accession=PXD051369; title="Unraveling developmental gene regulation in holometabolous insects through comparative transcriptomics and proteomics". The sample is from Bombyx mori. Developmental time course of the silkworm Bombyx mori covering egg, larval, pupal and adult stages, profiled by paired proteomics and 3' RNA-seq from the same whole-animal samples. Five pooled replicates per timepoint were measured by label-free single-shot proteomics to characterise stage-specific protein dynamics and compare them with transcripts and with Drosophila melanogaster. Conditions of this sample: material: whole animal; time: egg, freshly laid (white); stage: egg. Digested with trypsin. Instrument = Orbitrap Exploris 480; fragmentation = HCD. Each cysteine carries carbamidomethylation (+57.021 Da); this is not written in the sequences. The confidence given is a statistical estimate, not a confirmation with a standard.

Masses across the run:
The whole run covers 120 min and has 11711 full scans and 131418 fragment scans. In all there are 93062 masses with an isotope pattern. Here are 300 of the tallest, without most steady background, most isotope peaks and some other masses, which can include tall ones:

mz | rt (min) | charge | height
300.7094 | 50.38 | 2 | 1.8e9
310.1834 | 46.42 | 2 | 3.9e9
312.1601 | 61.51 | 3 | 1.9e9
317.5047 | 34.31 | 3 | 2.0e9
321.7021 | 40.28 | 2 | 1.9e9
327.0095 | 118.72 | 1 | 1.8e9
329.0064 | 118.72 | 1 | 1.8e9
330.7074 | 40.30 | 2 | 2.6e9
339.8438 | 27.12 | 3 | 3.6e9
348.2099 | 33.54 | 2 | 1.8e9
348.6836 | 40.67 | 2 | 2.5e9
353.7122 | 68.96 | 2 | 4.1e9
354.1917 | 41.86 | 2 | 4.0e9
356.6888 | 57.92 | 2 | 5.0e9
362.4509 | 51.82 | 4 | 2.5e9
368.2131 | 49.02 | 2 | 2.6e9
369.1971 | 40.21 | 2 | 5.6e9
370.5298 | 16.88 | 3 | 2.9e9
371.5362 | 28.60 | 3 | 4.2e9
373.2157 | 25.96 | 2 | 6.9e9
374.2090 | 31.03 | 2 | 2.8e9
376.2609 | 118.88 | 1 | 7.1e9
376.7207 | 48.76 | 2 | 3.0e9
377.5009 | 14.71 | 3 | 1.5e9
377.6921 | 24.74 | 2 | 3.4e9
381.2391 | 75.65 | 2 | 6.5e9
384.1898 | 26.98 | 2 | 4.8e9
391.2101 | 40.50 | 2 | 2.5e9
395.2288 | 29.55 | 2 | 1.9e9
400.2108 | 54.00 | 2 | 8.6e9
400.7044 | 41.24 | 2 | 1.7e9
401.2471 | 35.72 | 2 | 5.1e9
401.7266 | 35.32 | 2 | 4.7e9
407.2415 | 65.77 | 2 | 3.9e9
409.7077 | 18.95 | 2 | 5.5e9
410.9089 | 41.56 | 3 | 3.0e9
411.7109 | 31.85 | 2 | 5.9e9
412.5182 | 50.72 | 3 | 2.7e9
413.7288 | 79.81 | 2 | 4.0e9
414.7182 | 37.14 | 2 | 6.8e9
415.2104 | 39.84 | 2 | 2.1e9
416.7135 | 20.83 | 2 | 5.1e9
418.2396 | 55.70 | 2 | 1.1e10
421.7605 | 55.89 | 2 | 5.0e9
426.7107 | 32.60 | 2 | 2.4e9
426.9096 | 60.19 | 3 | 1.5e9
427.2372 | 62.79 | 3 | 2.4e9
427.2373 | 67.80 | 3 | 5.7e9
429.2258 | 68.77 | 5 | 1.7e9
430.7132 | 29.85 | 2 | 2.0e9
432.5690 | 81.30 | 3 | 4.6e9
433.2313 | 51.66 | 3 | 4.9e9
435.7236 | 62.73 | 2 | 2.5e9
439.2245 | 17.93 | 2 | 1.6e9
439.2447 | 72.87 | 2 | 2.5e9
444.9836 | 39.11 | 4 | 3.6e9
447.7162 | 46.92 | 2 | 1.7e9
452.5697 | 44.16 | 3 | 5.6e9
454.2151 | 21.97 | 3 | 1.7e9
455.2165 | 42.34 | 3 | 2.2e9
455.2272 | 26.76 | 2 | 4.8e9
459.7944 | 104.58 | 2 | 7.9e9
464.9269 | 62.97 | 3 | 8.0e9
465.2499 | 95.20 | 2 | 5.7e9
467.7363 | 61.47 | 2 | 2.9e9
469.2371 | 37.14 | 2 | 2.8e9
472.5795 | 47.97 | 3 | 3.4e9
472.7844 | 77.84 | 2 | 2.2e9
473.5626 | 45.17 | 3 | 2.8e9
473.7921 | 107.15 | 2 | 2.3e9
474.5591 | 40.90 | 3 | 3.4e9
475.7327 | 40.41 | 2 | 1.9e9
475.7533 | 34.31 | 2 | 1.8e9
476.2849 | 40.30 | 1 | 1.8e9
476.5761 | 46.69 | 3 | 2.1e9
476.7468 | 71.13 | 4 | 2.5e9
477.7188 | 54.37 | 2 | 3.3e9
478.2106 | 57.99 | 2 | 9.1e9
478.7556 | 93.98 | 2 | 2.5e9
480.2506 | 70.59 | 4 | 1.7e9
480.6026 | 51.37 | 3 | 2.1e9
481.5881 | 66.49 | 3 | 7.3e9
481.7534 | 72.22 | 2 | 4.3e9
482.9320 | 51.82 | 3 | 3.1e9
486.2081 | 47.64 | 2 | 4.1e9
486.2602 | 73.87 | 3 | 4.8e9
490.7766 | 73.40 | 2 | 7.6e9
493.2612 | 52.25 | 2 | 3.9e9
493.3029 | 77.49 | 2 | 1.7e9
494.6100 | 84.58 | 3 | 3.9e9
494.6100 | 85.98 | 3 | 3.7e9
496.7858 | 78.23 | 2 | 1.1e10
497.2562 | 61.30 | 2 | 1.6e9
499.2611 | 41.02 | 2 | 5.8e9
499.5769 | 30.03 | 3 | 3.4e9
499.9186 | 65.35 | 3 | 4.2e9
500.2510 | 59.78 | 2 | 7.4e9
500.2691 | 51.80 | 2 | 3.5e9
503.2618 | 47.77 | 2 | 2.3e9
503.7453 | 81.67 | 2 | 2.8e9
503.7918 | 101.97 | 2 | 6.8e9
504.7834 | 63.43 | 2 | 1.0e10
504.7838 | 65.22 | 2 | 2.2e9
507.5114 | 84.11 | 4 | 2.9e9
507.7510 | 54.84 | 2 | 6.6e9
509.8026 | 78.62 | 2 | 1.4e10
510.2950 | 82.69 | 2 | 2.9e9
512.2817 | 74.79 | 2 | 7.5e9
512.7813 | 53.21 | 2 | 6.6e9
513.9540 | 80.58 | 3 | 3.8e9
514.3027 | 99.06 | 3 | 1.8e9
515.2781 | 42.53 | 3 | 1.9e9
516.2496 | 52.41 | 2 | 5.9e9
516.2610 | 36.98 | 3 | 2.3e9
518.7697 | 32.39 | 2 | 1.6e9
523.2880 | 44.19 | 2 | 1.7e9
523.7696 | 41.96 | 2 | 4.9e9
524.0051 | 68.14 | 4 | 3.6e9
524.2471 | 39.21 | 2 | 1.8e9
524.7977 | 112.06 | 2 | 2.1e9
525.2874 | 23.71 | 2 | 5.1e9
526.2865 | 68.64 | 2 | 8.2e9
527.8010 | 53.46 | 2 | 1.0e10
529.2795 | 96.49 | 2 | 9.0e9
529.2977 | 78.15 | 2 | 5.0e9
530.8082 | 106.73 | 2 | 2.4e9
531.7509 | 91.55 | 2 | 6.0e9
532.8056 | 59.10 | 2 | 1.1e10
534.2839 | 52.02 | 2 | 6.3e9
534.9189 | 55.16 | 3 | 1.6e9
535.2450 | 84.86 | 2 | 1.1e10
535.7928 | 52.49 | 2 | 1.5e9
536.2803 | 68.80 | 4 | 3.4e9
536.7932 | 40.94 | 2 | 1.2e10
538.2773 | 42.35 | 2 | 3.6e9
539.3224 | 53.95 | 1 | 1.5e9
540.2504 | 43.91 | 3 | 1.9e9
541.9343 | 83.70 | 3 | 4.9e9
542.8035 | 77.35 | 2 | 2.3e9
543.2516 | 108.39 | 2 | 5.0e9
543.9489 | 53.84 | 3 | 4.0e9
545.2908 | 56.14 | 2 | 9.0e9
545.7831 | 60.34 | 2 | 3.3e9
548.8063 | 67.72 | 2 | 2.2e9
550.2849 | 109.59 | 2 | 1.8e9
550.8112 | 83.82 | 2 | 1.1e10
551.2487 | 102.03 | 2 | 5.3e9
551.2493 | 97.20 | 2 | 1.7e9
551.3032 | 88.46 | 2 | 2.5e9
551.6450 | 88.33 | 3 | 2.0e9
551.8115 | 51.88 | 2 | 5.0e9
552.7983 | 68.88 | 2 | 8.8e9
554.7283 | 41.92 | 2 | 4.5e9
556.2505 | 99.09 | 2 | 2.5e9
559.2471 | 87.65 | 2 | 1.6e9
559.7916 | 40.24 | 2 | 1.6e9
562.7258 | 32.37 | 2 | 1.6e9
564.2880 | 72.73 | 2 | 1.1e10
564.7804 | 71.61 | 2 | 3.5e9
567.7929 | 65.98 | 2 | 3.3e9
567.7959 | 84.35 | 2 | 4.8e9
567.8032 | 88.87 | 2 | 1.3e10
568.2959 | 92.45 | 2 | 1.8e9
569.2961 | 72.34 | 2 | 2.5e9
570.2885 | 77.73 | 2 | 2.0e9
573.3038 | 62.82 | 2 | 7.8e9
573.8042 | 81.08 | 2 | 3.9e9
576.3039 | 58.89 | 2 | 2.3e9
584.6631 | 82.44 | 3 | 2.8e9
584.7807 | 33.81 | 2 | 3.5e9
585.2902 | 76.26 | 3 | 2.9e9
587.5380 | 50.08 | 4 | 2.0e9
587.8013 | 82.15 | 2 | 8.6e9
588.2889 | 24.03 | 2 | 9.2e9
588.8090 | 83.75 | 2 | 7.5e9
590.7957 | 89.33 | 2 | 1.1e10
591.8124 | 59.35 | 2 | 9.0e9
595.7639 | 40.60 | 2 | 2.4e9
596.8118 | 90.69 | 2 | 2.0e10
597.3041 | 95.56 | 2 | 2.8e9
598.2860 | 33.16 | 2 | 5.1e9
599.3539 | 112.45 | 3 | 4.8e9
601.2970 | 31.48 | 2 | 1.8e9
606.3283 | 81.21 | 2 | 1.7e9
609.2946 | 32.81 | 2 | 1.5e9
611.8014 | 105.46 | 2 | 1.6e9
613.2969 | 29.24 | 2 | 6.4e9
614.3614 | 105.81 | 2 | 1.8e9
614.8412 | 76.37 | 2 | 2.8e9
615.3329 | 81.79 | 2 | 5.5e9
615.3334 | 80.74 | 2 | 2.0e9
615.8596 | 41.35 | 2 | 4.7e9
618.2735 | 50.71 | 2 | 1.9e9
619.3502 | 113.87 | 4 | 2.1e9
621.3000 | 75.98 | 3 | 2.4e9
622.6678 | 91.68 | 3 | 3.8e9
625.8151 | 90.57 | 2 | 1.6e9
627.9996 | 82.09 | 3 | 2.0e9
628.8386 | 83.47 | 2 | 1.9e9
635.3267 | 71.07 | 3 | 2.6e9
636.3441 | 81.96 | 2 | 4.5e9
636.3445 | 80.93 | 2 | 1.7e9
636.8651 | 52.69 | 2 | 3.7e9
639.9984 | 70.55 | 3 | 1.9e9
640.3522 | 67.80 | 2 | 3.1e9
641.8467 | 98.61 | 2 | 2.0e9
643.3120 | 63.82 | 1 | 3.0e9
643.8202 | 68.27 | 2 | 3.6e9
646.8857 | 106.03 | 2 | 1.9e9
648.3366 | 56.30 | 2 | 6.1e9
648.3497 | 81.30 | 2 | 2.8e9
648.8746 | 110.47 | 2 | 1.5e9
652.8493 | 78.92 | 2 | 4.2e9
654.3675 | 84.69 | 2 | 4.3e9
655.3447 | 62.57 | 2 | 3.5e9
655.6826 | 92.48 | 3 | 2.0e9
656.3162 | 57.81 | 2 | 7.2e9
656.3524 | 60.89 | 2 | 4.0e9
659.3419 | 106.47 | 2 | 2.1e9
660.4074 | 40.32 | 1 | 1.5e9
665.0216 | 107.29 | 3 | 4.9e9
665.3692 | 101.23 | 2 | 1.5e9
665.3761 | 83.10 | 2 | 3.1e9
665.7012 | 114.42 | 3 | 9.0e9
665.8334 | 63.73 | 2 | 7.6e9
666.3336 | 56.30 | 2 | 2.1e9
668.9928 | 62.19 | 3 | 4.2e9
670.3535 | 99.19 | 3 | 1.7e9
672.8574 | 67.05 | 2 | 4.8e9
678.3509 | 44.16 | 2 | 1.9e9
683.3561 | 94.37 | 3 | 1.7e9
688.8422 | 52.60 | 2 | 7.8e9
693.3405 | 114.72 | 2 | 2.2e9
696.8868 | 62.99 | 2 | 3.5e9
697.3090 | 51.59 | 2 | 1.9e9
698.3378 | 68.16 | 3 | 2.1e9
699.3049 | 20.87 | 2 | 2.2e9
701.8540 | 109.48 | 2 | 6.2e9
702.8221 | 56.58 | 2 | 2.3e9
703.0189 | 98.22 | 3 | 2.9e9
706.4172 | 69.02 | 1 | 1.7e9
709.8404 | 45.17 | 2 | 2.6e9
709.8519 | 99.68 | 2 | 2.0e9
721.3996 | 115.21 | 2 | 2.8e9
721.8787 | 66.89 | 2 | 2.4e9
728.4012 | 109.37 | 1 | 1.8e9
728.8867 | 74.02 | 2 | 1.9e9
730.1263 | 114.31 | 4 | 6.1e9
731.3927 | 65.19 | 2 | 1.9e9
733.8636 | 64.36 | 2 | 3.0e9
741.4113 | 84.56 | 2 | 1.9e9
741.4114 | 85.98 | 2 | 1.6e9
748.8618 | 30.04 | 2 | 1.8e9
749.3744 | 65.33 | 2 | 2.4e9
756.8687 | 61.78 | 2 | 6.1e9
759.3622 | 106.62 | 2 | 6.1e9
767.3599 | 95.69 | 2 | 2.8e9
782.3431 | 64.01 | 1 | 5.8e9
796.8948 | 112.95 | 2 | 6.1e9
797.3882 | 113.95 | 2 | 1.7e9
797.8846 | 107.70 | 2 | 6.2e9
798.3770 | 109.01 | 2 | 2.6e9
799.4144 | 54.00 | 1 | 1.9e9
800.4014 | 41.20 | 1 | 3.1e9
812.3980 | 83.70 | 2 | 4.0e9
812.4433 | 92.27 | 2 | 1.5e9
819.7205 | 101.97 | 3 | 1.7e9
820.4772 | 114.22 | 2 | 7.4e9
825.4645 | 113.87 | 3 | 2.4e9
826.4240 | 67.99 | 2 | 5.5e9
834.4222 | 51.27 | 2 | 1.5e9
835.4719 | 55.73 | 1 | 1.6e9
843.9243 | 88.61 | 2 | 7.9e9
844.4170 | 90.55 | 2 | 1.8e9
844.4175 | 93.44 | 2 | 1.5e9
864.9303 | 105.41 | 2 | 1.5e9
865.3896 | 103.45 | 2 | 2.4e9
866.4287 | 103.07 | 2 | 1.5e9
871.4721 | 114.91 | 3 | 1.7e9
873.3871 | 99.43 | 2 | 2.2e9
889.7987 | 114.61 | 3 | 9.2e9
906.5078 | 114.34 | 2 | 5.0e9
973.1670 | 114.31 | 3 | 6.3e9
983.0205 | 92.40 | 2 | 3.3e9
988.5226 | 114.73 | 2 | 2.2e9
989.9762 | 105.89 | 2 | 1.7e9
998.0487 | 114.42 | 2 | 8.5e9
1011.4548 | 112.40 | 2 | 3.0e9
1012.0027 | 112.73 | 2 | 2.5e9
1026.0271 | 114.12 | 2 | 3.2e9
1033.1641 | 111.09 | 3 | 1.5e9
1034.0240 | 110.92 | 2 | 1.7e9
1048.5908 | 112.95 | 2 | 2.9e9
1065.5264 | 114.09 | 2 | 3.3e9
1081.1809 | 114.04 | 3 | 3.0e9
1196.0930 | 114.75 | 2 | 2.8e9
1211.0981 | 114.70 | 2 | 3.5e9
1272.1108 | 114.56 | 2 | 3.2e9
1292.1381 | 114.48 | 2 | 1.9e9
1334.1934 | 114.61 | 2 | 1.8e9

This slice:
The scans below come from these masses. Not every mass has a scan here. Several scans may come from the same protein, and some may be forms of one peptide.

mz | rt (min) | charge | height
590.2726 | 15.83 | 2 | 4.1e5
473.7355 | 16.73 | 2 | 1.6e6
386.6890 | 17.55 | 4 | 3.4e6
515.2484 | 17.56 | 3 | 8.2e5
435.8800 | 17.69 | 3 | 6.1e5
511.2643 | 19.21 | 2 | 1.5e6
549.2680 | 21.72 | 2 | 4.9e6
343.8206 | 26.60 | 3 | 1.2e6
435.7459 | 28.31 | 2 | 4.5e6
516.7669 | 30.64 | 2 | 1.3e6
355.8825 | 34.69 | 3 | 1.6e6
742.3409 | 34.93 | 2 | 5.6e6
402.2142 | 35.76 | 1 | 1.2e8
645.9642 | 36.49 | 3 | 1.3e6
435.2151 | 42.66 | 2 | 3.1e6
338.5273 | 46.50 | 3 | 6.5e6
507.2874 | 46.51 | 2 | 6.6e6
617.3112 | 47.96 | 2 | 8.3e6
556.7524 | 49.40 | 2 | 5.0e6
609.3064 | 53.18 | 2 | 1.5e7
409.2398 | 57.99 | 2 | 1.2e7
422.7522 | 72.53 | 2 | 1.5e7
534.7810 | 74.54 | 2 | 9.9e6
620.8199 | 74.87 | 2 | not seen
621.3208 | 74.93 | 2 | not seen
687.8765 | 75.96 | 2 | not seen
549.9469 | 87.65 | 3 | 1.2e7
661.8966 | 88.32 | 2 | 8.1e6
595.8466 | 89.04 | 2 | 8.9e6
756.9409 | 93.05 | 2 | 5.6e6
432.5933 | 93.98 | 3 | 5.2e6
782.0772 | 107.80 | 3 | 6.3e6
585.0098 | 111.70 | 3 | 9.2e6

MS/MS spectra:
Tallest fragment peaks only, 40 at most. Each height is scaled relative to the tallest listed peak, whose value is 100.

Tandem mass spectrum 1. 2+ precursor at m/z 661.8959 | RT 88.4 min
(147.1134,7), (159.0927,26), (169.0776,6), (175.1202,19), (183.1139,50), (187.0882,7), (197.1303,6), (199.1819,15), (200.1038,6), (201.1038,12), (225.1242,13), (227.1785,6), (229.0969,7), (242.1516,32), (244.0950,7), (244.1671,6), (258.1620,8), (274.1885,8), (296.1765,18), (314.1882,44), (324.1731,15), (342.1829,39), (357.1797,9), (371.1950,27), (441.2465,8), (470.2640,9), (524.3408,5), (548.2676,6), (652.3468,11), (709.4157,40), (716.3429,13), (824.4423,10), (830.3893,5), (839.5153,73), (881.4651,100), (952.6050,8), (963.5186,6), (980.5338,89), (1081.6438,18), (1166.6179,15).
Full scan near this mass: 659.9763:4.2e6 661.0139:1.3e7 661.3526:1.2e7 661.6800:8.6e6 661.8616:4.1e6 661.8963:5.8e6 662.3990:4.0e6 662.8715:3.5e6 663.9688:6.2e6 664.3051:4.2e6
Annotation:
- y1+, 175.1202
- y7+, 839.5153
- y8+, 952.6050
- y9+, 1081.6438
- b2+, 242.1516
- b3+, 371.1950
- b2-NH3+, 225.1242
Proposed sequence: LQELPVVLQQR - 90%

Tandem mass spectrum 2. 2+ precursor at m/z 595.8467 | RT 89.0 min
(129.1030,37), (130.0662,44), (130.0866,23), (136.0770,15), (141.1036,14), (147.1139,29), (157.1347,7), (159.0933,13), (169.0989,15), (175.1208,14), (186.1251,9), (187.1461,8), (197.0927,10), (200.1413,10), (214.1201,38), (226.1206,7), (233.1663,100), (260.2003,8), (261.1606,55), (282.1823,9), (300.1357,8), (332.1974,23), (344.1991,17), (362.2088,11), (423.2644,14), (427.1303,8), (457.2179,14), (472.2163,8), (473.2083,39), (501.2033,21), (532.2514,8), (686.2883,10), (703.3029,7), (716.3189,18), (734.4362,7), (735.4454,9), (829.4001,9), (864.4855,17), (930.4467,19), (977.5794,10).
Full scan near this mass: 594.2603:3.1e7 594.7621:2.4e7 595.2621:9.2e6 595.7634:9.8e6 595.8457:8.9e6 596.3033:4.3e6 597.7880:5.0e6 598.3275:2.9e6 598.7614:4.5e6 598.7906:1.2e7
Annotation:
- y1+, 147.1139
- y2+, 260.2003
- y3+, 423.2644
- y6+, 735.4454
- y7+, 864.4855
- y8+, 977.5794
- b2+, 214.1201
- y1-H2O+, 129.1030
- y1-NH3+, 130.0866
- b2-NH3+, 197.0927
- a2+, 186.1251
- VVY internal, 362.2088
- imm(Y), 136.0770
Proposed sequence: VNIENVVYLK - 99%

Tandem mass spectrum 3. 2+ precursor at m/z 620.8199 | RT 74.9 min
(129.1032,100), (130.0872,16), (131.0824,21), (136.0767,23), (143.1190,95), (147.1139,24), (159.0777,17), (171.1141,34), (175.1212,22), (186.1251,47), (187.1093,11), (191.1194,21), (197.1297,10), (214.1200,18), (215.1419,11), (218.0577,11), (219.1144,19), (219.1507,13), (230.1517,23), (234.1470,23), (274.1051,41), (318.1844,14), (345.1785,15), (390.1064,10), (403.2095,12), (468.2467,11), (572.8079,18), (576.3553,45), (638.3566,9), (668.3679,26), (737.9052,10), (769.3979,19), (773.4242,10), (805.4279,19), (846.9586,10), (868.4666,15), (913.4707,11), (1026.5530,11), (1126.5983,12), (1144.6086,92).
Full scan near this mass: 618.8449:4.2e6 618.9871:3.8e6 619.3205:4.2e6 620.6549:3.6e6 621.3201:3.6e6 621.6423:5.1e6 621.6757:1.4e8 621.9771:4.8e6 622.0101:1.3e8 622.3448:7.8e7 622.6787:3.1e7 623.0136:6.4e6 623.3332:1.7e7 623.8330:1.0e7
Annotation:
- y1+, 147.1139
- y2+, 234.1470
- y5+, 638.3566
- y6+, 769.3979
- y7+, 868.4666
- b2+, 159.0777
- b3+, 274.1051
- y1-H2O+, 129.1032
- y1-NH3+, 130.0872
- y3-NH3+, 345.1785
- a2+, 131.0824
- imm(Y), 136.0767
Proposed sequence: SADVVMYIQSK - 99%

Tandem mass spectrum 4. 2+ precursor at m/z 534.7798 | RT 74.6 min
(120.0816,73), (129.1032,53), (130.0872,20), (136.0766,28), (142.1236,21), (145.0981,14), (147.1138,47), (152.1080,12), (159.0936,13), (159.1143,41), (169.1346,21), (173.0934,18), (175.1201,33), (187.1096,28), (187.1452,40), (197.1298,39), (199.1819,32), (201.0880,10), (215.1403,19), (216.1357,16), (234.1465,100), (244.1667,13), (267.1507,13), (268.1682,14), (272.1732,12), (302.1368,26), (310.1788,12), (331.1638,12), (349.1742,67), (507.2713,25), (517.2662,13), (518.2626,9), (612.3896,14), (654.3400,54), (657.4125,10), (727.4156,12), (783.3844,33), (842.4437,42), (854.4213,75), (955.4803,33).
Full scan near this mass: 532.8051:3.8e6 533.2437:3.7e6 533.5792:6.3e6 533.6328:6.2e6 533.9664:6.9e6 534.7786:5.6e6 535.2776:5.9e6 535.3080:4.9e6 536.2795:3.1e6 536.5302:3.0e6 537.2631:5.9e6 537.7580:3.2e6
Annotation:
- y1+, 175.1201
- y4+, 507.2713
- y5+, 654.3400
- y6+, 783.3844
- y7+, 854.4213
- b2+, 215.1403
- b2-H2O+, 197.1298
- b3-H2O+, 268.1682
- a2+, 187.1452
- TAE internal, 302.1368
- imm(F), 120.0816
Proposed sequence: LTAEFGQFR - 99%

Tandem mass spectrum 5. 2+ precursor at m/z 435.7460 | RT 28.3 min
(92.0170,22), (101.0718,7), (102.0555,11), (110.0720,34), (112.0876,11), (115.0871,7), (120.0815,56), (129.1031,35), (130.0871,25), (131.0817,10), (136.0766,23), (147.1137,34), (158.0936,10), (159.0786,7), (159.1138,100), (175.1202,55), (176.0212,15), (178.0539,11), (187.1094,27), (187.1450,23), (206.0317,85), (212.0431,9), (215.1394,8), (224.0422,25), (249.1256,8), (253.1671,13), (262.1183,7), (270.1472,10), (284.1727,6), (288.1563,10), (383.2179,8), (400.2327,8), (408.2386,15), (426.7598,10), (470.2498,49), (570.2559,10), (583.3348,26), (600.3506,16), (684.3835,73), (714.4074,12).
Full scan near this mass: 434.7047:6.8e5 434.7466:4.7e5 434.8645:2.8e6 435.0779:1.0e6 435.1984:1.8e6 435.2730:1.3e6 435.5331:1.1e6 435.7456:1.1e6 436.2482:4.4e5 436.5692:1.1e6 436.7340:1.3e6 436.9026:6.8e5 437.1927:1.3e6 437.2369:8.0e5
Annotation:
- y1+, 175.1202
- y3+, 383.2179
- y4+, 470.2498
- y5+, 583.3348
- y6+, 684.3835
- b2+, 187.1094
- b3+, 288.1563
- y1-NH3+, 158.0936
- b3-H2O+, 270.1472
- a2+, 159.1138
- SA-CO internal, 131.0817
- SA internal, 159.0786
- TL-CO internal, 187.1450
- TL internal, 215.1394
- imm(H), 110.0720
- imm(R-NH3), 112.0876
Proposed sequence: SVTLSAHR - 99%

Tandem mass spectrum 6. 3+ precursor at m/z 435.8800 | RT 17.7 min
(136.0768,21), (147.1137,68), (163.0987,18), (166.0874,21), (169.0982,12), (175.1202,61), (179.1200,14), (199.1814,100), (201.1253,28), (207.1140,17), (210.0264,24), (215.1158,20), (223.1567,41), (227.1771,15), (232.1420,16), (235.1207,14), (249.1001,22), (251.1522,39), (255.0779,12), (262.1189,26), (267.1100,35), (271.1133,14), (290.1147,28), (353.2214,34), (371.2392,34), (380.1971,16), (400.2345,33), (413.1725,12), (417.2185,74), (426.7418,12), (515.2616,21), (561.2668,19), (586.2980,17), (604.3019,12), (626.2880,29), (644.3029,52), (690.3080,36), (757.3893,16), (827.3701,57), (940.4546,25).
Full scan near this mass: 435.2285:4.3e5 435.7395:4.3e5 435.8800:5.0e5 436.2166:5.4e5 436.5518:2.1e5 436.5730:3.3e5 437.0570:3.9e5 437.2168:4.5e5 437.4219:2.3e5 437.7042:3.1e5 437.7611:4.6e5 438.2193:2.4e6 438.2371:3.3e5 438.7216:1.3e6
Annotation:
- y1+, 175.1202
- y4+, 561.2668
- y5+, 690.3080
- y6+, 827.3701
- y7+, 940.4546
- a2+, 201.1253
Proposed sequence: VEHLHEEQER - 99%

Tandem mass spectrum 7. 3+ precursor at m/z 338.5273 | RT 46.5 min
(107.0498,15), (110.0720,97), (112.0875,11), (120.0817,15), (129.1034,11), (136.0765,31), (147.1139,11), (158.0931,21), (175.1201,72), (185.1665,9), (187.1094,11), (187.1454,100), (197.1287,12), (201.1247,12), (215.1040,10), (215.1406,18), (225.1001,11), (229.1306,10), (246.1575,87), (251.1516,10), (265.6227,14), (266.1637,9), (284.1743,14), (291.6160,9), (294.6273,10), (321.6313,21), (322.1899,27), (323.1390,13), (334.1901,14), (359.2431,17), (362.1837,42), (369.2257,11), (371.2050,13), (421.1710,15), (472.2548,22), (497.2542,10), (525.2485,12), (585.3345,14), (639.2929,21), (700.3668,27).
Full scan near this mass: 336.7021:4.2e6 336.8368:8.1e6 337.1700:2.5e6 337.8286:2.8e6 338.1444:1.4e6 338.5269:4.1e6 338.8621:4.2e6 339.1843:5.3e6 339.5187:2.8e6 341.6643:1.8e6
Annotation:
- y1+, 147.1139
- y2+, 284.1743
- y3+, 371.2050
- y4+, 472.2548
- y5+, 585.3345
- y6+, 700.3668
- b2+, 215.1406
- y1-H2O+, 129.1034
- y2-H2O+, 266.1637
- b2-H2O+, 197.1287
- a2+, 187.1454
- imm(H), 110.0720
Proposed sequence: TIVDITSHK - 99%

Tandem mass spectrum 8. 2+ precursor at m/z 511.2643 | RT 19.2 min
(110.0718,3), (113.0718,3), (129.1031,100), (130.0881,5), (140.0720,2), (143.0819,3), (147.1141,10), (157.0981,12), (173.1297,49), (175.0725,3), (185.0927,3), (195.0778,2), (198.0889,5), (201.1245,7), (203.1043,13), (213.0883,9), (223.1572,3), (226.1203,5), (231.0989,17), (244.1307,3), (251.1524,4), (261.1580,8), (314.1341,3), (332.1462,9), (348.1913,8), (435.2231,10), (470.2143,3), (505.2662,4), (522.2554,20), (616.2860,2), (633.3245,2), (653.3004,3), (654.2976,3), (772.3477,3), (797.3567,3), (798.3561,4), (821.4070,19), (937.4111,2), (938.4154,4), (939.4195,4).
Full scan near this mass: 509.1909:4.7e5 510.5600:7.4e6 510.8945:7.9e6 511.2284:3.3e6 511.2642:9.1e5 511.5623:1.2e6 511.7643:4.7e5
Annotation:
- y1+, 147.1141
- y4+, 505.2662
- y5+, 633.3245
- y7+, 821.4070
- b2+, 201.1245
- y1-H2O+, 129.1031
- y1-NH3+, 130.0881
- y4-H2O++, 244.1307
- a2+, 173.1297
Proposed sequence: SISTQEQTK - 99%

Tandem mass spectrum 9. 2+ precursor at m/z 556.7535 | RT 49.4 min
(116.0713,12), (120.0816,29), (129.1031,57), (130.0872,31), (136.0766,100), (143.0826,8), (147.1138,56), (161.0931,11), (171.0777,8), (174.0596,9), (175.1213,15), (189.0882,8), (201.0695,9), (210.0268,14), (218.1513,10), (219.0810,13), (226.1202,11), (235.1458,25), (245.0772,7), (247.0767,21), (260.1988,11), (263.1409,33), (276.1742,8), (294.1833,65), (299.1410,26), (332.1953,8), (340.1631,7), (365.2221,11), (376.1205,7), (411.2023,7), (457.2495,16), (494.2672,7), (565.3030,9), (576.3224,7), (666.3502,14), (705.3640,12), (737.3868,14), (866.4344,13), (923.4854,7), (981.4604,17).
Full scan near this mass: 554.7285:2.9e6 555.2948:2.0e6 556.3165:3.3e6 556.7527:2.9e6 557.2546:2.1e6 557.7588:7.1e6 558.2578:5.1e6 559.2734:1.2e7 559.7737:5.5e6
Annotation:
- y1+, 147.1138
- y2+, 218.1513
- y3+, 365.2221
- y4+, 494.2672
- y5+, 565.3030
- y6+, 666.3502
- y7+, 737.3868
- y8+, 866.4344
- y9+, 981.4604
- b2+, 247.0767
- b3+, 376.1205
- y1-H2O+, 129.1031
- y1-NH3+, 130.0872
- a2+, 219.0810
- imm(F), 120.0816
Proposed sequence: MDEATAEFAK - 99%

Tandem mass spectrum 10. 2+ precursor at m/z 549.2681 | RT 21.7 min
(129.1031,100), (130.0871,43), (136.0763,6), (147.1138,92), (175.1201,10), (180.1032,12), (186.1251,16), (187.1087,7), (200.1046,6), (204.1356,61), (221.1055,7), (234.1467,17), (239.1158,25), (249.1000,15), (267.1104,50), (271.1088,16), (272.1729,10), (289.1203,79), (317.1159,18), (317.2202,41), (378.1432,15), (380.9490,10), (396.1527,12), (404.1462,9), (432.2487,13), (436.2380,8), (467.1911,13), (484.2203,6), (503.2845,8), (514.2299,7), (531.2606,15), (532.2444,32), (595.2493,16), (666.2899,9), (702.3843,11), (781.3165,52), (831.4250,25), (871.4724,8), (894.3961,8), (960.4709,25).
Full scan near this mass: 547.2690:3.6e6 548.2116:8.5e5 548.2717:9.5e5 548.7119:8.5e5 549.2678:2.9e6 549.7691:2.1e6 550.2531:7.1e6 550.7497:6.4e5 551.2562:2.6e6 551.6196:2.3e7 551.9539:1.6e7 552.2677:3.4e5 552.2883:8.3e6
Annotation:
- y1+, 147.1138
- y2+, 204.1356
- y3+, 317.2202
- y4+, 432.2487
- y5+, 503.2845
- y7+, 702.3843
- y8+, 831.4250
- y9+, 960.4709
- b2+, 267.1104
- b3+, 396.1527
- b4+, 467.1911
- b5+, 595.2493
- b6+, 666.2899
- b7+, 781.3165
- b8+, 894.3961
- y1-H2O+, 129.1031
- y1-NH3+, 130.0871
- y2-H2O+, 186.1251
- y2-NH3+, 187.1087
- b2-H2O+, 249.1000
- b3-H2O+, 378.1432
- b5-H2O++, 289.1203
- a2+, 239.1158
- AQ internal, 200.1046
Proposed sequence: HEEAQADLGK - 99%

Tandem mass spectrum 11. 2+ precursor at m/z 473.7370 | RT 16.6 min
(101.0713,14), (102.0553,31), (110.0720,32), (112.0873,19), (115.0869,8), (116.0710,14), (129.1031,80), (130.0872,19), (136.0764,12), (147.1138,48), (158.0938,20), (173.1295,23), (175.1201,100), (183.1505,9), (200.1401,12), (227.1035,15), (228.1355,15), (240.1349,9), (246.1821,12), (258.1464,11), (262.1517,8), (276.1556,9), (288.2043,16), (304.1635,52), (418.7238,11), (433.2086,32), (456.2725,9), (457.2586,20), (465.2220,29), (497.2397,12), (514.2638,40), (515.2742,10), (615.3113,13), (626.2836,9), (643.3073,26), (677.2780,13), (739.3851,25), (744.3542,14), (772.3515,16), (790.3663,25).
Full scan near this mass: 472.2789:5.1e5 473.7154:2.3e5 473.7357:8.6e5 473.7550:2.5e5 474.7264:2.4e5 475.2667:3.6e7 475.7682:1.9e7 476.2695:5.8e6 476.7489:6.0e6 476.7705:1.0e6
Annotation:
- y1+, 175.1201
- y2+, 304.1635
- y3+, 433.2086
- y5+, 677.2780
- y6+, 790.3663
- b4+, 514.2638
- b5+, 643.3073
- b6+, 772.3515
- y1-NH3+, 158.0938
- b4-NH3+, 497.2397
- b5-NH3+, 626.2836
- a5+, 615.3113
- a6+, 744.3542
- prec-NH3++, 465.2220
- imm(E), 102.0553
- imm(R-NH3), 112.0873
Proposed sequence: RLEDEER - 99%

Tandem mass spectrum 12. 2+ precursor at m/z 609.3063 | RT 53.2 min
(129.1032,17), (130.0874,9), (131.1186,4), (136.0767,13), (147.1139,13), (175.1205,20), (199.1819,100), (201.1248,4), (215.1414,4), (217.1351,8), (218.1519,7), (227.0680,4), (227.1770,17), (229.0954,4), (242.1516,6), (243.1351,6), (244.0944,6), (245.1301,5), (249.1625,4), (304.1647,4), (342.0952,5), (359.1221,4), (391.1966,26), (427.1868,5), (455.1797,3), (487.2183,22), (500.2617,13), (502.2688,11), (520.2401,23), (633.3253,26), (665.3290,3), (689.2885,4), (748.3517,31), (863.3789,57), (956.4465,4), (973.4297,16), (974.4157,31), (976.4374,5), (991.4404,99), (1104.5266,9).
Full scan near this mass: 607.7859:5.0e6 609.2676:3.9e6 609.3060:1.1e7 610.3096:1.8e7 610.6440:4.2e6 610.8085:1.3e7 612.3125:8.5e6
Annotation:
- y1+, 175.1205
- y2+, 304.1647
- y3+, 391.1966
- y4+, 520.2401
- y5+, 633.3253
- y6+, 748.3517
- y7+, 863.3789
- y8+, 991.4404
- y9+, 1104.5266
- b2+, 227.1770
- y8-H2O+, 973.4297
- y8-NH3+, 974.4157
- y8-H2O++, 487.2183
- a2+, 199.1819
- LE-CO internal, 215.1414
- IQ internal, 242.1516
- LE internal, 243.1351
- QD internal, 244.0944
- QDD internal, 359.1221
Proposed sequence: LIQDDLESER - 99%

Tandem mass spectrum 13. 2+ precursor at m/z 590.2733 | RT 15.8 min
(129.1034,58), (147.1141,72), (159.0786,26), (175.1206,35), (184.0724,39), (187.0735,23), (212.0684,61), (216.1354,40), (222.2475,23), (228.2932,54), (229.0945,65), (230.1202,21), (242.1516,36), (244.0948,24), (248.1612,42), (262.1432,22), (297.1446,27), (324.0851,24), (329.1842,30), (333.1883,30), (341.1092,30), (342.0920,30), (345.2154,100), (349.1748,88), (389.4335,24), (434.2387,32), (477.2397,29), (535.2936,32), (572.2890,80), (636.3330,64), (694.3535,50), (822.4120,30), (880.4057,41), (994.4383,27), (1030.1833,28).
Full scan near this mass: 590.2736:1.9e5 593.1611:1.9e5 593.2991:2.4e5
Annotation:
- y1+, 147.1141
- y2+, 248.1612
- y3+, 345.2154
- y6+, 694.3535
- y7+, 822.4120
- b2+, 229.0945
- y1-H2O+, 129.1034
- b2-NH3+, 212.0684
- b3-NH3+, 341.1092
Proposed sequence: NNEQTTM(ox)PTK - 99%

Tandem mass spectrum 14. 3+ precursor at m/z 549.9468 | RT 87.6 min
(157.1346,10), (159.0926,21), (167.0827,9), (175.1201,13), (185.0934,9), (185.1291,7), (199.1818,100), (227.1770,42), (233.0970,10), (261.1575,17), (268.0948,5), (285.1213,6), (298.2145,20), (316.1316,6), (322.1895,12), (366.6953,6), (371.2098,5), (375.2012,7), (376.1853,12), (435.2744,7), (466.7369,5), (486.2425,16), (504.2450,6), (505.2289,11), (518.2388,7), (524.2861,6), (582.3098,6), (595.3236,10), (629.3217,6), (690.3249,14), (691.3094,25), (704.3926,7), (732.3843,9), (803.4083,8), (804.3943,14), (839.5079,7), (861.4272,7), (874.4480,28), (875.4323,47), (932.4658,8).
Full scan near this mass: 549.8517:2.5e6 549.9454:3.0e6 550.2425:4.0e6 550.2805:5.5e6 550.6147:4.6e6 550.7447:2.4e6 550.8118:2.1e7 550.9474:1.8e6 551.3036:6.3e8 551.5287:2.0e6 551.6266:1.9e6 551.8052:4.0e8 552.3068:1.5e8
Annotation:
- y1+, 175.1201
- y4+, 524.2861
- y5+, 595.3236
- y6+, 732.3843
- y6++, 366.6953
- y7+, 861.4272
- y8+, 932.4658
- y8++, 466.7369
- y11-NH3++, 629.3217
- a2+, 233.0970
Proposed sequence: EMLQTLAEHAVSYR - 90%

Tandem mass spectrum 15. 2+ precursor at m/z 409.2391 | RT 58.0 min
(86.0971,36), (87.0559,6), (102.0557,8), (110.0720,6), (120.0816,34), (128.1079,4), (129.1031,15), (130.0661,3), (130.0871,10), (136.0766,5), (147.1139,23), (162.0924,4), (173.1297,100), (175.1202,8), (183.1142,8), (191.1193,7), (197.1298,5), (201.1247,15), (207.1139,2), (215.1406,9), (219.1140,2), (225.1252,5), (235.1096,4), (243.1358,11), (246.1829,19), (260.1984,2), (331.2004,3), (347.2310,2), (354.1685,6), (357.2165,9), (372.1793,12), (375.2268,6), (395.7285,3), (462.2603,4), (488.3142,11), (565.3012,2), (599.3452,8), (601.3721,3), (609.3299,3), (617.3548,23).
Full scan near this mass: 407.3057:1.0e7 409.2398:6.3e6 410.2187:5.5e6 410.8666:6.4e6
Annotation:
- y1+, 147.1139
- y2+, 246.1829
- y3+, 375.2268
- y4+, 488.3142
- y5+, 617.3548
- b2+, 201.1247
- y1-H2O+, 129.1031
- y1-NH3+, 130.0871
- y3-H2O+, 357.2165
- y5-H2O+, 599.3452
- b2-H2O+, 183.1142
- a2+, 173.1297
- LE-CO internal, 215.1406
- LE-H2O internal, 225.1252
- LE internal, 243.1358
- EIE-H2O internal, 354.1685
- EIE internal, 372.1793
- imm(L/I), 86.0971
- imm(E), 102.0557
Proposed sequence: SLEIEVK - 99%

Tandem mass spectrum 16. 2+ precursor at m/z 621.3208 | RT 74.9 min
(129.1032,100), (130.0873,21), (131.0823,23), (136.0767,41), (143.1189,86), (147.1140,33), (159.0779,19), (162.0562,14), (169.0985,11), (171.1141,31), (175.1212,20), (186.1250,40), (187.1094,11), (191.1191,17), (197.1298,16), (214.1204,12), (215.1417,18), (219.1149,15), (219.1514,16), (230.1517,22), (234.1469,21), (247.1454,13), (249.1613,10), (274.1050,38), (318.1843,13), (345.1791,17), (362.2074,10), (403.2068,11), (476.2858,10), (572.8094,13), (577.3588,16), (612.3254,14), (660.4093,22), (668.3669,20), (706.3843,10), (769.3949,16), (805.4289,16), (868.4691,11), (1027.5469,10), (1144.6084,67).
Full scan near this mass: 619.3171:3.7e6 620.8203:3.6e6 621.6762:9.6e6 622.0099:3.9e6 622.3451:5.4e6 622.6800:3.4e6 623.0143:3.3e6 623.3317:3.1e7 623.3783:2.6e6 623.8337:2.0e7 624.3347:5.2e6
Annotation:
- y1+, 147.1140
- y2+, 234.1469
- y3+, 362.2074
- y6+, 769.3949
- y7+, 868.4691
- b2+, 159.0779
- b3+, 274.1050
- y1-H2O+, 129.1032
- y1-NH3+, 130.0873
- y3-NH3+, 345.1791
- a2+, 131.0823
- imm(Y), 136.0767
Proposed sequence: SADVVMYIQSK isolated at M+1 - 99%

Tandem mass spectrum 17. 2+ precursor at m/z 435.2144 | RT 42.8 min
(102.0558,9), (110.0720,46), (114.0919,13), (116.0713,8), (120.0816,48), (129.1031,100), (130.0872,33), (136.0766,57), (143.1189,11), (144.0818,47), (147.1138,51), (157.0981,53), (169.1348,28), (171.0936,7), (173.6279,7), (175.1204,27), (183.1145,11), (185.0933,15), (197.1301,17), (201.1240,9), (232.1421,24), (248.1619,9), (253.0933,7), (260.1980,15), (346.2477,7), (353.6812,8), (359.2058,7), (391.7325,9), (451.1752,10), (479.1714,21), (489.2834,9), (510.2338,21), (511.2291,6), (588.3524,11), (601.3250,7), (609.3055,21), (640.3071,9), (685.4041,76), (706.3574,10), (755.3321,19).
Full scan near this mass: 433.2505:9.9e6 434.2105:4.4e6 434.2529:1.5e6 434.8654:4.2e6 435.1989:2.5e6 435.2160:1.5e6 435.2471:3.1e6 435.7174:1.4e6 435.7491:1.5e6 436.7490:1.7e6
Annotation:
- y1+, 175.1204
- y2+, 232.1421
- y4+, 510.2338
- y5+, 609.3055
- y6+, 706.3574
- y6++, 353.6812
- imm(Y), 136.0766
Proposed sequence: YPVYDGR - 98%

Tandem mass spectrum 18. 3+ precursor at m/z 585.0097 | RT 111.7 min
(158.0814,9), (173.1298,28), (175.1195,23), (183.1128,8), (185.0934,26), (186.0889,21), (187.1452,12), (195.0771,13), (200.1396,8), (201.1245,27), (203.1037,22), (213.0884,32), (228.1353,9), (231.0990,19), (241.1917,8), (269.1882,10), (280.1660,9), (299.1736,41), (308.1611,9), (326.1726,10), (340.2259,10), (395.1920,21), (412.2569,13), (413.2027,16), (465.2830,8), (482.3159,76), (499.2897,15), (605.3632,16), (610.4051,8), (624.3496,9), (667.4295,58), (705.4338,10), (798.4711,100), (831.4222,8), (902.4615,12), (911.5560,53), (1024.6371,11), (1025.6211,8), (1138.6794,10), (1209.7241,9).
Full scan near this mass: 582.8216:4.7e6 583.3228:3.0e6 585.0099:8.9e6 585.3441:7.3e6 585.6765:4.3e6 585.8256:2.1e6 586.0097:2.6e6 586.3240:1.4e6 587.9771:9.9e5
Annotation:
- y1+, 175.1195
- y4+, 482.3159
- y5+, 610.4051
- y6+, 667.4295
- y7+, 798.4711
- y8+, 911.5560
- y9+, 1024.6371
- y10+, 1138.6794
- y11+, 1209.7241
- y11++, 605.3632
- y13++, 705.4338
- b2+, 231.0990
- y4-NH3+, 465.2830
- b2-H2O+, 213.0884
- b3-H2O+, 326.1726
- b4-H2O+, 413.2027
- a2+, 203.1037
- IS-CO internal, 173.1298
- IS-H2O internal, 183.1128
- AN internal, 186.0889
- NL-CO internal, 200.1396
- IS internal, 201.1245
- NL internal, 228.1353
- LAN internal, 299.1736
- LANL internal, 412.2569
Proposed sequence: ETISLANLIMGKPPLR - 99%

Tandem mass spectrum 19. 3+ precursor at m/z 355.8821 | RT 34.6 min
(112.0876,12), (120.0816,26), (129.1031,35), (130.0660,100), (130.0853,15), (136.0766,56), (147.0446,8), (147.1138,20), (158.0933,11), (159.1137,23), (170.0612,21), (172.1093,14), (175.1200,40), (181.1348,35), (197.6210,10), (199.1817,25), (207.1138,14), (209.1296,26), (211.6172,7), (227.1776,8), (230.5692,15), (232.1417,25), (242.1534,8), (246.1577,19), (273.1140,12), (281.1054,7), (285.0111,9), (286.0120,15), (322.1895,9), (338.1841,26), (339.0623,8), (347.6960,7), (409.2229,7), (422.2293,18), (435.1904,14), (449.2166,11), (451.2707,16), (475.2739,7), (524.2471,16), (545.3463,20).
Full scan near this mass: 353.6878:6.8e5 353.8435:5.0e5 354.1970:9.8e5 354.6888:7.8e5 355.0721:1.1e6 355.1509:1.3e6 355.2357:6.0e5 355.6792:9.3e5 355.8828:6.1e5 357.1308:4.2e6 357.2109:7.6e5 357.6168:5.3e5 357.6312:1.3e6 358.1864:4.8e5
Annotation:
- y1+, 175.1200
- y2+, 232.1417
- y5+, 545.3463
- b4+, 422.2293
- b4++, 211.6172
- y1-NH3+, 158.0933
- imm(R-NH3), 112.0876
Proposed sequence: RGAHVSIIGR - 90%

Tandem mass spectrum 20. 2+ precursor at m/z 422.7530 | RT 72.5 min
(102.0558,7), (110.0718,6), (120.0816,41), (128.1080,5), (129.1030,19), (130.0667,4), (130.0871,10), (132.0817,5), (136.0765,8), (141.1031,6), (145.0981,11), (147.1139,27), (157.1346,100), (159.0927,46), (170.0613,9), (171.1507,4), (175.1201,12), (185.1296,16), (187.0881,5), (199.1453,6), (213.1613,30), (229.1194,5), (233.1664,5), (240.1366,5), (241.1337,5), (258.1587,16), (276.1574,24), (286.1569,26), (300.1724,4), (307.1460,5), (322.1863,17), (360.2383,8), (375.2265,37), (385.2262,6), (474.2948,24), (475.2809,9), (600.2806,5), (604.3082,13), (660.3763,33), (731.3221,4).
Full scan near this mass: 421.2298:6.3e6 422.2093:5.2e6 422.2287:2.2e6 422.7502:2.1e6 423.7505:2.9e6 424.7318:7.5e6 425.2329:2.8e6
Annotation:
- y1+, 147.1139
- y2+, 276.1574
- y3+, 375.2265
- y4+, 474.2948
- y5+, 660.3763
- b2+, 185.1296
- y1-H2O+, 129.1030
- y1-NH3+, 130.0871
- a2+, 157.1346
- VV-CO internal, 171.1507
- VV internal, 199.1453
- VE internal, 229.1194
- WV internal, 286.1569
- LW internal, 300.1724
- WVV internal, 385.2262
- imm(E), 102.0558
- imm(W), 159.0927
Proposed sequence: ALWVVEK - 98%

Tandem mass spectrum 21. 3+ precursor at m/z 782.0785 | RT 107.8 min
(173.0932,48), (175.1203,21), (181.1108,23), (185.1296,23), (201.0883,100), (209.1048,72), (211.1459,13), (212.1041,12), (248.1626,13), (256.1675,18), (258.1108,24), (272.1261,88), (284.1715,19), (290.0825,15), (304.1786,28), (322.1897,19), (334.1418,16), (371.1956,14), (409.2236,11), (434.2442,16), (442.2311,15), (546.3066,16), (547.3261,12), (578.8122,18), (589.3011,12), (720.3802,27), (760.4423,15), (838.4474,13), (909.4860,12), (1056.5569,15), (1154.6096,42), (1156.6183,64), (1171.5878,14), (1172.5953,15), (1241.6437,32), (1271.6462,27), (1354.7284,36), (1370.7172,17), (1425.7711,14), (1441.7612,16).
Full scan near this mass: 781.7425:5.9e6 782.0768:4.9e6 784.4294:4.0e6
Annotation:
- y2+, 284.1715
- y4+, 546.3066
- y6+, 760.4423
- y10+, 1156.6183
- y10++, 578.8122
- y11+, 1271.6462
- y12+, 1370.7172
- y13+, 1441.7612
- b2+, 201.0883
- b3+, 272.1261
- a2+, 173.0932
- AL internal, 185.1296
- PN internal, 212.1041
- AAL internal, 256.1675
- DAA internal, 258.1108
- FDA internal, 334.1418
- DAAL internal, 371.1956
Proposed sequence: AEALFDAALAVDPNNATLYVHK isolated at M+1 - 90%

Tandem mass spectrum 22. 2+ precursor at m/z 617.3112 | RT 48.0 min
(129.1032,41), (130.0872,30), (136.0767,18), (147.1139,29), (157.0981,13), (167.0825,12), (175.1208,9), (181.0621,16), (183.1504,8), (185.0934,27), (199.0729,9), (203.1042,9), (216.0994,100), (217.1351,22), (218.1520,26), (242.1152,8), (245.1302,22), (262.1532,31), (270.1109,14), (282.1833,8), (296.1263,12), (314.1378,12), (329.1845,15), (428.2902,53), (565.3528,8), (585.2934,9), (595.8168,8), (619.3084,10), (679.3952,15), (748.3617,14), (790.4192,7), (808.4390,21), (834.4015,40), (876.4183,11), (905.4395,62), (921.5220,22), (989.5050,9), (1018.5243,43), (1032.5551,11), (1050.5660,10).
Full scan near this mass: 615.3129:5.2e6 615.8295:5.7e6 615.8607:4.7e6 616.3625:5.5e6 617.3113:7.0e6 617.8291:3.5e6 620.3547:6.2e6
Annotation:
- y1+, 175.1208
- y2+, 262.1532
- y5+, 619.3084
- y7+, 834.4015
- y8+, 905.4395
- y9+, 1018.5243
- b2+, 216.0994
- b3+, 329.1845
- b2-NH3+, 199.0729
Proposed sequence: SQIASQLEDSR - 99%

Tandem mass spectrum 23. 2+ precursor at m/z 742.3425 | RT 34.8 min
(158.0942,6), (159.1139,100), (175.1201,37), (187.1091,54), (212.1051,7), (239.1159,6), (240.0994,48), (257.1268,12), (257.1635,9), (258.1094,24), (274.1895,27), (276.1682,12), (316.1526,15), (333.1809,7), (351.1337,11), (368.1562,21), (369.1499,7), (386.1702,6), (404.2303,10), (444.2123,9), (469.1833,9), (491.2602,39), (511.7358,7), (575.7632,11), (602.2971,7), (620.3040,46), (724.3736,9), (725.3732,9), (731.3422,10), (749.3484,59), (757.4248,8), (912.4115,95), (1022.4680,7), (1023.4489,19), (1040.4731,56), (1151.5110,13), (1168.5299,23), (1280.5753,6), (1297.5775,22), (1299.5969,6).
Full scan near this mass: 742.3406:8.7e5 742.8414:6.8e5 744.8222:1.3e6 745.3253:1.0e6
Annotation:
- y1+, 175.1201
- y2+, 276.1682
- y3+, 404.2303
- y4+, 491.2602
- y5+, 620.3040
- y6+, 749.3484
- y7+, 912.4115
- y8+, 1040.4731
- y9+, 1168.5299
- y10+, 1297.5775
- b2+, 187.1091
- b3+, 316.1526
- b4+, 444.2123
- y1-NH3+, 158.0942
- y5-H2O+, 602.2971
- y6-H2O+, 731.3422
- y8-H2O+, 1022.4680
- y8-NH3+, 1023.4489
- y8-H2O++, 511.7358
- y9-NH3+, 1151.5110
- y9-H2O++, 575.7632
- a2+, 159.1139
- EQ-H2O internal, 240.0994
- QQ internal, 257.1268
- EQ internal, 258.1094
- EQQ-H2O internal, 368.1562
- EQQ internal, 386.1702
Proposed sequence: SVEQQYEESQTR - 99%

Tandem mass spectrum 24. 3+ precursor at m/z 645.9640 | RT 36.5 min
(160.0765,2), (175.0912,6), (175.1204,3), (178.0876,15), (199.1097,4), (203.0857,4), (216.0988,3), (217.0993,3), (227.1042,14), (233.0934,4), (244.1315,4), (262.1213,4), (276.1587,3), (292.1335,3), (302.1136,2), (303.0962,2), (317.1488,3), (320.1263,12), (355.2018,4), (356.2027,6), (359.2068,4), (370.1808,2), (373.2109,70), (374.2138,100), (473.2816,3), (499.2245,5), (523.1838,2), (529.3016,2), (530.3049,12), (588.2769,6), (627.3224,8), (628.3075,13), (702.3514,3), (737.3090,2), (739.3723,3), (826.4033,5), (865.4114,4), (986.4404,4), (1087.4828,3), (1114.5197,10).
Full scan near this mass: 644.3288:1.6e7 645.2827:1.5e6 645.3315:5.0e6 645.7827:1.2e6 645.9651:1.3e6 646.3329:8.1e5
Annotation:
- y1+, 175.1204
- y3+, 359.2068
- y5+, 588.2769
- y10+, 1114.5197
- b2+, 262.1213
Proposed sequence: FNTESDKPENSVNDSPR - 90%

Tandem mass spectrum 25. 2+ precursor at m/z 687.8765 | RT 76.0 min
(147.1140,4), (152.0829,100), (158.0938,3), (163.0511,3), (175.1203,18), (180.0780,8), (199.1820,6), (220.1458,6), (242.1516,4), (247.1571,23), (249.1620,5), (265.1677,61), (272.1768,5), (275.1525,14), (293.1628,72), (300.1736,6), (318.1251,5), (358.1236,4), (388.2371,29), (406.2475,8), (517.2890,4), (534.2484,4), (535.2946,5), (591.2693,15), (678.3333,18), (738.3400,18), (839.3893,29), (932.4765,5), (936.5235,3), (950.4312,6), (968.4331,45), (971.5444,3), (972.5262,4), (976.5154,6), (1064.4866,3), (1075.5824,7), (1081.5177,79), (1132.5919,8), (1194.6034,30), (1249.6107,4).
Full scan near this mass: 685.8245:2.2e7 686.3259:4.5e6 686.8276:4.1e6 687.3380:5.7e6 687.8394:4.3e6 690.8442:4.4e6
Annotation: none
Proposed sequence: no reliable match

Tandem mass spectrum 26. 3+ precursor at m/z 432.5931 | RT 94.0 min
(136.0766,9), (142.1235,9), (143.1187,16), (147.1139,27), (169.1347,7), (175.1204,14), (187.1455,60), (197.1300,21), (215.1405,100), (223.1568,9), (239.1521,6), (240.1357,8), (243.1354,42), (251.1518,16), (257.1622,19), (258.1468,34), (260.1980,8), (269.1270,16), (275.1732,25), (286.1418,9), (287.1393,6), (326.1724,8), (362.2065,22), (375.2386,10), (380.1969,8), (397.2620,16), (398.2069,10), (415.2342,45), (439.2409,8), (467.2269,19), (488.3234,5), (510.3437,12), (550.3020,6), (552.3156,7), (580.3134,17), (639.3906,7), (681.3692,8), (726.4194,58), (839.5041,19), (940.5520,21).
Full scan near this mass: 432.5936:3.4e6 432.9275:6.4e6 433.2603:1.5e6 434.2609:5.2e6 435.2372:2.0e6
Annotation:
- y1+, 147.1139
- y2+, 260.1980
- y3+, 397.2620
- y4+, 510.3437
- y5+, 639.3906
- y6+, 726.4194
- y7+, 839.5041
- y8+, 940.5520
- b2+, 243.1354
- a2+, 215.1405
- LH-CO internal, 223.1568
- LH internal, 251.1518
- ELH internal, 380.1969
- SELH internal, 467.2269
Proposed sequence: LEITISELHIK - 99%

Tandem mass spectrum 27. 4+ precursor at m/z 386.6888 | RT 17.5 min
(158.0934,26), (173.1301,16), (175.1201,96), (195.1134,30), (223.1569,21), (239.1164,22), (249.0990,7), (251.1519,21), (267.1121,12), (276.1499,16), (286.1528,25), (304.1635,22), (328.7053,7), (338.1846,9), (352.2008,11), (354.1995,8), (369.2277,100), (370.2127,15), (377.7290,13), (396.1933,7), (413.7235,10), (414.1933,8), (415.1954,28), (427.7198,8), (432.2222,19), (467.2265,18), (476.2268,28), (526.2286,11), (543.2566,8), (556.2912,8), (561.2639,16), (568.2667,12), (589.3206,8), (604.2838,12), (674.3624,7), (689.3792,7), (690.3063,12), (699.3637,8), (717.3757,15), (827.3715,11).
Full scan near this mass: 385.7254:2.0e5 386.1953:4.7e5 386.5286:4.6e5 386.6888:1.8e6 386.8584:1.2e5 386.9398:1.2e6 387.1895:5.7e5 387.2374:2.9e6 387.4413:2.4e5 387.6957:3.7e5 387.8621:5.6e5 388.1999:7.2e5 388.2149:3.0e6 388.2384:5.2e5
Compared with scan 6, this peptide measures about 238.11 Da heavier. Shared peaks include scan 6's y1+, y4+, y5+ and y6+.
Annotation:
- y1+, 175.1201
- y2+, 304.1635
- y3+, 432.2222
- y4+, 561.2639
- y5+, 690.3063
- y6+, 827.3715
- y6++, 414.1933
- b2+, 239.1164
- b3+, 338.1846
- b4+, 467.2265
- b5+, 604.2838
- b6+, 717.3757
- b7++, 427.7198
- y1-NH3+, 158.0934
- y2-H2O+, 286.1528
- y3-NH3+, 415.1954
- y4-H2O+, 543.2566
- b6-H2O+, 699.3637
- a6+, 689.3792
- HL-CO internal, 223.1569
- EH-H2O internal, 249.0990
- HL internal, 251.1519
- EH internal, 267.1121
Proposed sequence: HTVEHLHEEQER - 99%

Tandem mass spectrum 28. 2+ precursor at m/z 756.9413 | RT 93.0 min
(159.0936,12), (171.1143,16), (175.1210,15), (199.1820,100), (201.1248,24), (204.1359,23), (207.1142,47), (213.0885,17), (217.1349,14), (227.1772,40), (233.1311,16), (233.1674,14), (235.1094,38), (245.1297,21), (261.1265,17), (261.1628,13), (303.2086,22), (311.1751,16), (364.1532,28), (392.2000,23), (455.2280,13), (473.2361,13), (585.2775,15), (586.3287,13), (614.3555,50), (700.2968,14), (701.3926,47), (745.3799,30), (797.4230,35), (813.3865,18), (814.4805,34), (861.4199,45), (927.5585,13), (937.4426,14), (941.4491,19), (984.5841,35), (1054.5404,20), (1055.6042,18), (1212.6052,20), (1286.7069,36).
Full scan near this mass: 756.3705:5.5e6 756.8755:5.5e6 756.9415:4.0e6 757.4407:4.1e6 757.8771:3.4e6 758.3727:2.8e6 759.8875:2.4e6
Annotation:
- y2+, 204.1359
- y3+, 303.2086
- y6+, 614.3555
- y7+, 701.3926
- y8+, 814.4805
- y9+, 927.5585
- y10+, 984.5841
- y11+, 1055.6042
- y14+, 1286.7069
- b2+, 227.1772
- b7+, 586.3287
- a2+, 199.1820
- GL internal, 171.1143
- IS internal, 201.1248
- PD internal, 213.0885
Proposed sequence: LISGSAGLLSPDVVGK - 99%

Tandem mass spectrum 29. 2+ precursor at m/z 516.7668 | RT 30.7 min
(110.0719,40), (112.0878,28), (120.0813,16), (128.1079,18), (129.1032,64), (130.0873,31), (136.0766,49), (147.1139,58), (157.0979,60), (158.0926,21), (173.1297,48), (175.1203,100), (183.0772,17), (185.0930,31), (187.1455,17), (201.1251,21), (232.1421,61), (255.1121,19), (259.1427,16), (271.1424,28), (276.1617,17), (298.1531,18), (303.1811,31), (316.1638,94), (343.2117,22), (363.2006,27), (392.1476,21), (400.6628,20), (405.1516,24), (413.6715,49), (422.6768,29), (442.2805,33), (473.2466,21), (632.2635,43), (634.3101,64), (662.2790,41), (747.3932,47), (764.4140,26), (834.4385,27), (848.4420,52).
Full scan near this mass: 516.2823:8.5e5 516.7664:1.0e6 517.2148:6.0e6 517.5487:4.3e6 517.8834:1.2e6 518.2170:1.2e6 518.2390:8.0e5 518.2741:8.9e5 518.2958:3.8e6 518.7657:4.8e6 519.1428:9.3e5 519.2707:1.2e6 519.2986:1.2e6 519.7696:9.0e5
Annotation:
- y1+, 147.1139
- y5+, 634.3101
- y6+, 747.3932
- y7+, 848.4420
- y8++, 473.2466
- b2+, 185.0930
- y1-H2O+, 129.1032
- y1-NH3+, 130.0873
- a2+, 157.0979
Proposed sequence: SPTLTQEEK - 95%

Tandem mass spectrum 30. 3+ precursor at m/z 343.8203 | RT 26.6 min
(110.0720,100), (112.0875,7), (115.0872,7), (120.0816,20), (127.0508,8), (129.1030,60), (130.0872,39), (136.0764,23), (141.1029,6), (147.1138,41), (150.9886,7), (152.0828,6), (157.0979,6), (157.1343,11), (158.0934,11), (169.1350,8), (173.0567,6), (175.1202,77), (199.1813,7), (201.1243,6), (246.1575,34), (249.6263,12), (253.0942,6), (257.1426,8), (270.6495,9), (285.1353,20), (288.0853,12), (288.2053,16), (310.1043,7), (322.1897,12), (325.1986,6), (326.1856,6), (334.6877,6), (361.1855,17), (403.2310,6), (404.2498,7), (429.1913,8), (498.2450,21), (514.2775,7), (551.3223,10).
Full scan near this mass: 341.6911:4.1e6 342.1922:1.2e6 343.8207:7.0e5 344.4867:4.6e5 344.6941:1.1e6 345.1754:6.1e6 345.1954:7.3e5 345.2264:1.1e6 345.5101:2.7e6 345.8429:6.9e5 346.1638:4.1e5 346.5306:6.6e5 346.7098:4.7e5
Annotation:
- y1+, 175.1202
- y2+, 246.1575
- y3+, 361.1855
- y4+, 498.2450
- y4++, 249.6263
- y1-NH3+, 158.0934
- GDD internal, 288.0853
- imm(H), 110.0720
- imm(R-NH3), 112.0875
Proposed sequence: MGDDLHDAR - 99%

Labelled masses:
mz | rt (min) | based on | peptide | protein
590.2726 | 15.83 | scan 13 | NNEQTTM(ox)PTK | Uncharacterized protein (A0A8R2GDA7)
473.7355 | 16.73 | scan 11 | RLEDEER | Paramyosin (B3VTP0)
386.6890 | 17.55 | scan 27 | HTVEHLHEEQER | Paramyosin (B3VTP0)
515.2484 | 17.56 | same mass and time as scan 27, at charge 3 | HTVEHLHEEQER | Paramyosin (B3VTP0)
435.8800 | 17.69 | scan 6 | VEHLHEEQER | Paramyosin (B3VTP0)
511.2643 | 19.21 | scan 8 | SISTQEQTK | Uncharacterized protein (A0A8R2GDA7)
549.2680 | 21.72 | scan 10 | HEEAQADLGK | Mitochondrial import receptor subunit TOM70 (A0A8R2AK54)
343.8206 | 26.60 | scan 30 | MGDDLHDAR | Paramyosin (B3VTP0)
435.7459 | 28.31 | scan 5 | SVTLSAHR | Tripeptidyl-peptidase 2 (A0A8R1WFF1)
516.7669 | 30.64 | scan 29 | SPTLTQEEK | Tripeptidyl-peptidase 2 (A0A8R1WFF1)
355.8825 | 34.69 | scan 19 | RGAHVSIIGR | 3-dehydrosphinganine reductase (A0A8R2AUP7)
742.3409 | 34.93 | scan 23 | SVEQQYEESQTR | Paramyosin (B3VTP0)
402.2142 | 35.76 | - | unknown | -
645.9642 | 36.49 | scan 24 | FNTESDKPENSVNDSPR | Uncharacterized protein (A0A8R2GDA7)
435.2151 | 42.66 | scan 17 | YPVYDGR | Tripeptidyl-peptidase 2 (A0A8R1WFF1)
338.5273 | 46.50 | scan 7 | TIVDITSHK | Paramyosin (B3VTP0)
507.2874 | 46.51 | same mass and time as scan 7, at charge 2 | TIVDITSHK | Paramyosin (B3VTP0)
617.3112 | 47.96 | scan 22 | SQIASQLEDSR | Paramyosin (B3VTP0)
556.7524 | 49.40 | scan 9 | MDEATAEFAK | Mitochondrial import receptor subunit TOM70 (A0A8R2AK54)
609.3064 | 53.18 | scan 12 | LIQDDLESER | Paramyosin (B3VTP0)
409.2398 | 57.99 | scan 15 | SLEIEVK | Paramyosin (B3VTP0)
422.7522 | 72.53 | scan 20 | ALWVVEK | Uncharacterized protein (A0A8R2GDA7)
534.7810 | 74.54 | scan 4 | LTAEFGQFR | Paramyosin (B3VTP0)
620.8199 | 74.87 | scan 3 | SADVVMYIQSK | Uncharacterized protein (A0A8R2GDA7)
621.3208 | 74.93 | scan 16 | SADVVMYIQSK isolated at M+1 | Uncharacterized protein (A0A8R2GDA7)
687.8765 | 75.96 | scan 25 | unknown | -
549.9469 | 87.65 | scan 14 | EMLQTLAEHAVSYR | Uncharacterized protein (A0A8R2GDA7)
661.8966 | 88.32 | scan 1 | LQELPVVLQQR | Tripeptidyl-peptidase 2 (A0A8R1WFF1)
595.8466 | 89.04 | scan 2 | VNIENVVYLK | Paramyosin (B3VTP0)
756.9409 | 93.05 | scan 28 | LISGSAGLLSPDVVGK | 3-dehydrosphinganine reductase (A0A8R2AUP7)
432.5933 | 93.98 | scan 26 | LEITISELHIK | Paramyosin (B3VTP0)
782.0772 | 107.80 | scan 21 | AEALFDAALAVDPNNATLYVHK isolated at M+1 | Mitochondrial import receptor subunit TOM70 (A0A8R2AK54)
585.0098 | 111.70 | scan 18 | ETISLANLIMGKPPLR | Uncharacterized protein (A0A8R2GDA7)

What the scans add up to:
- Scans 1, 5, 17 and 29: 4 peptides of Tripeptidyl-peptidase 2 (A0A8R1WFF1). These scans cover residues 95-101, 229-237, 857-864 and 987-997 of its 1332 residues.
- Scans 2, 4, 6, 7, 11, 12, 15, 22, 23, 26, 27 and 30: 12 peptides of Paramyosin (100174848, B3VTP0). These scans cover residues 42-51, 177-187, 194-202, 221-241, 243-249, 430-438, 486-494, 627-638, 690-701 and 711-717 of its 878 residues.
- Scans 3, 8, 13, 14, 16, 18, 20 and 24: 7 peptides of Uncharacterized protein (A0A8R2GDA7). These scans cover residues 6-19, 31-37, 78-104, 360-376 and 417-435 of its 542 residues.
- Scans 9, 10 and 21: 3 peptides of Mitochondrial import receptor subunit TOM70 (A0A8R2AK54). These scans cover residues 285-294, 356-365 and 434-455 of its 547 residues.
- Scans 19 and 28: 2 peptides of 3-dehydrosphinganine reductase (101742996, A0A8R2AUP7). These scans cover residues 58-67 and 241-256 of its 330 residues.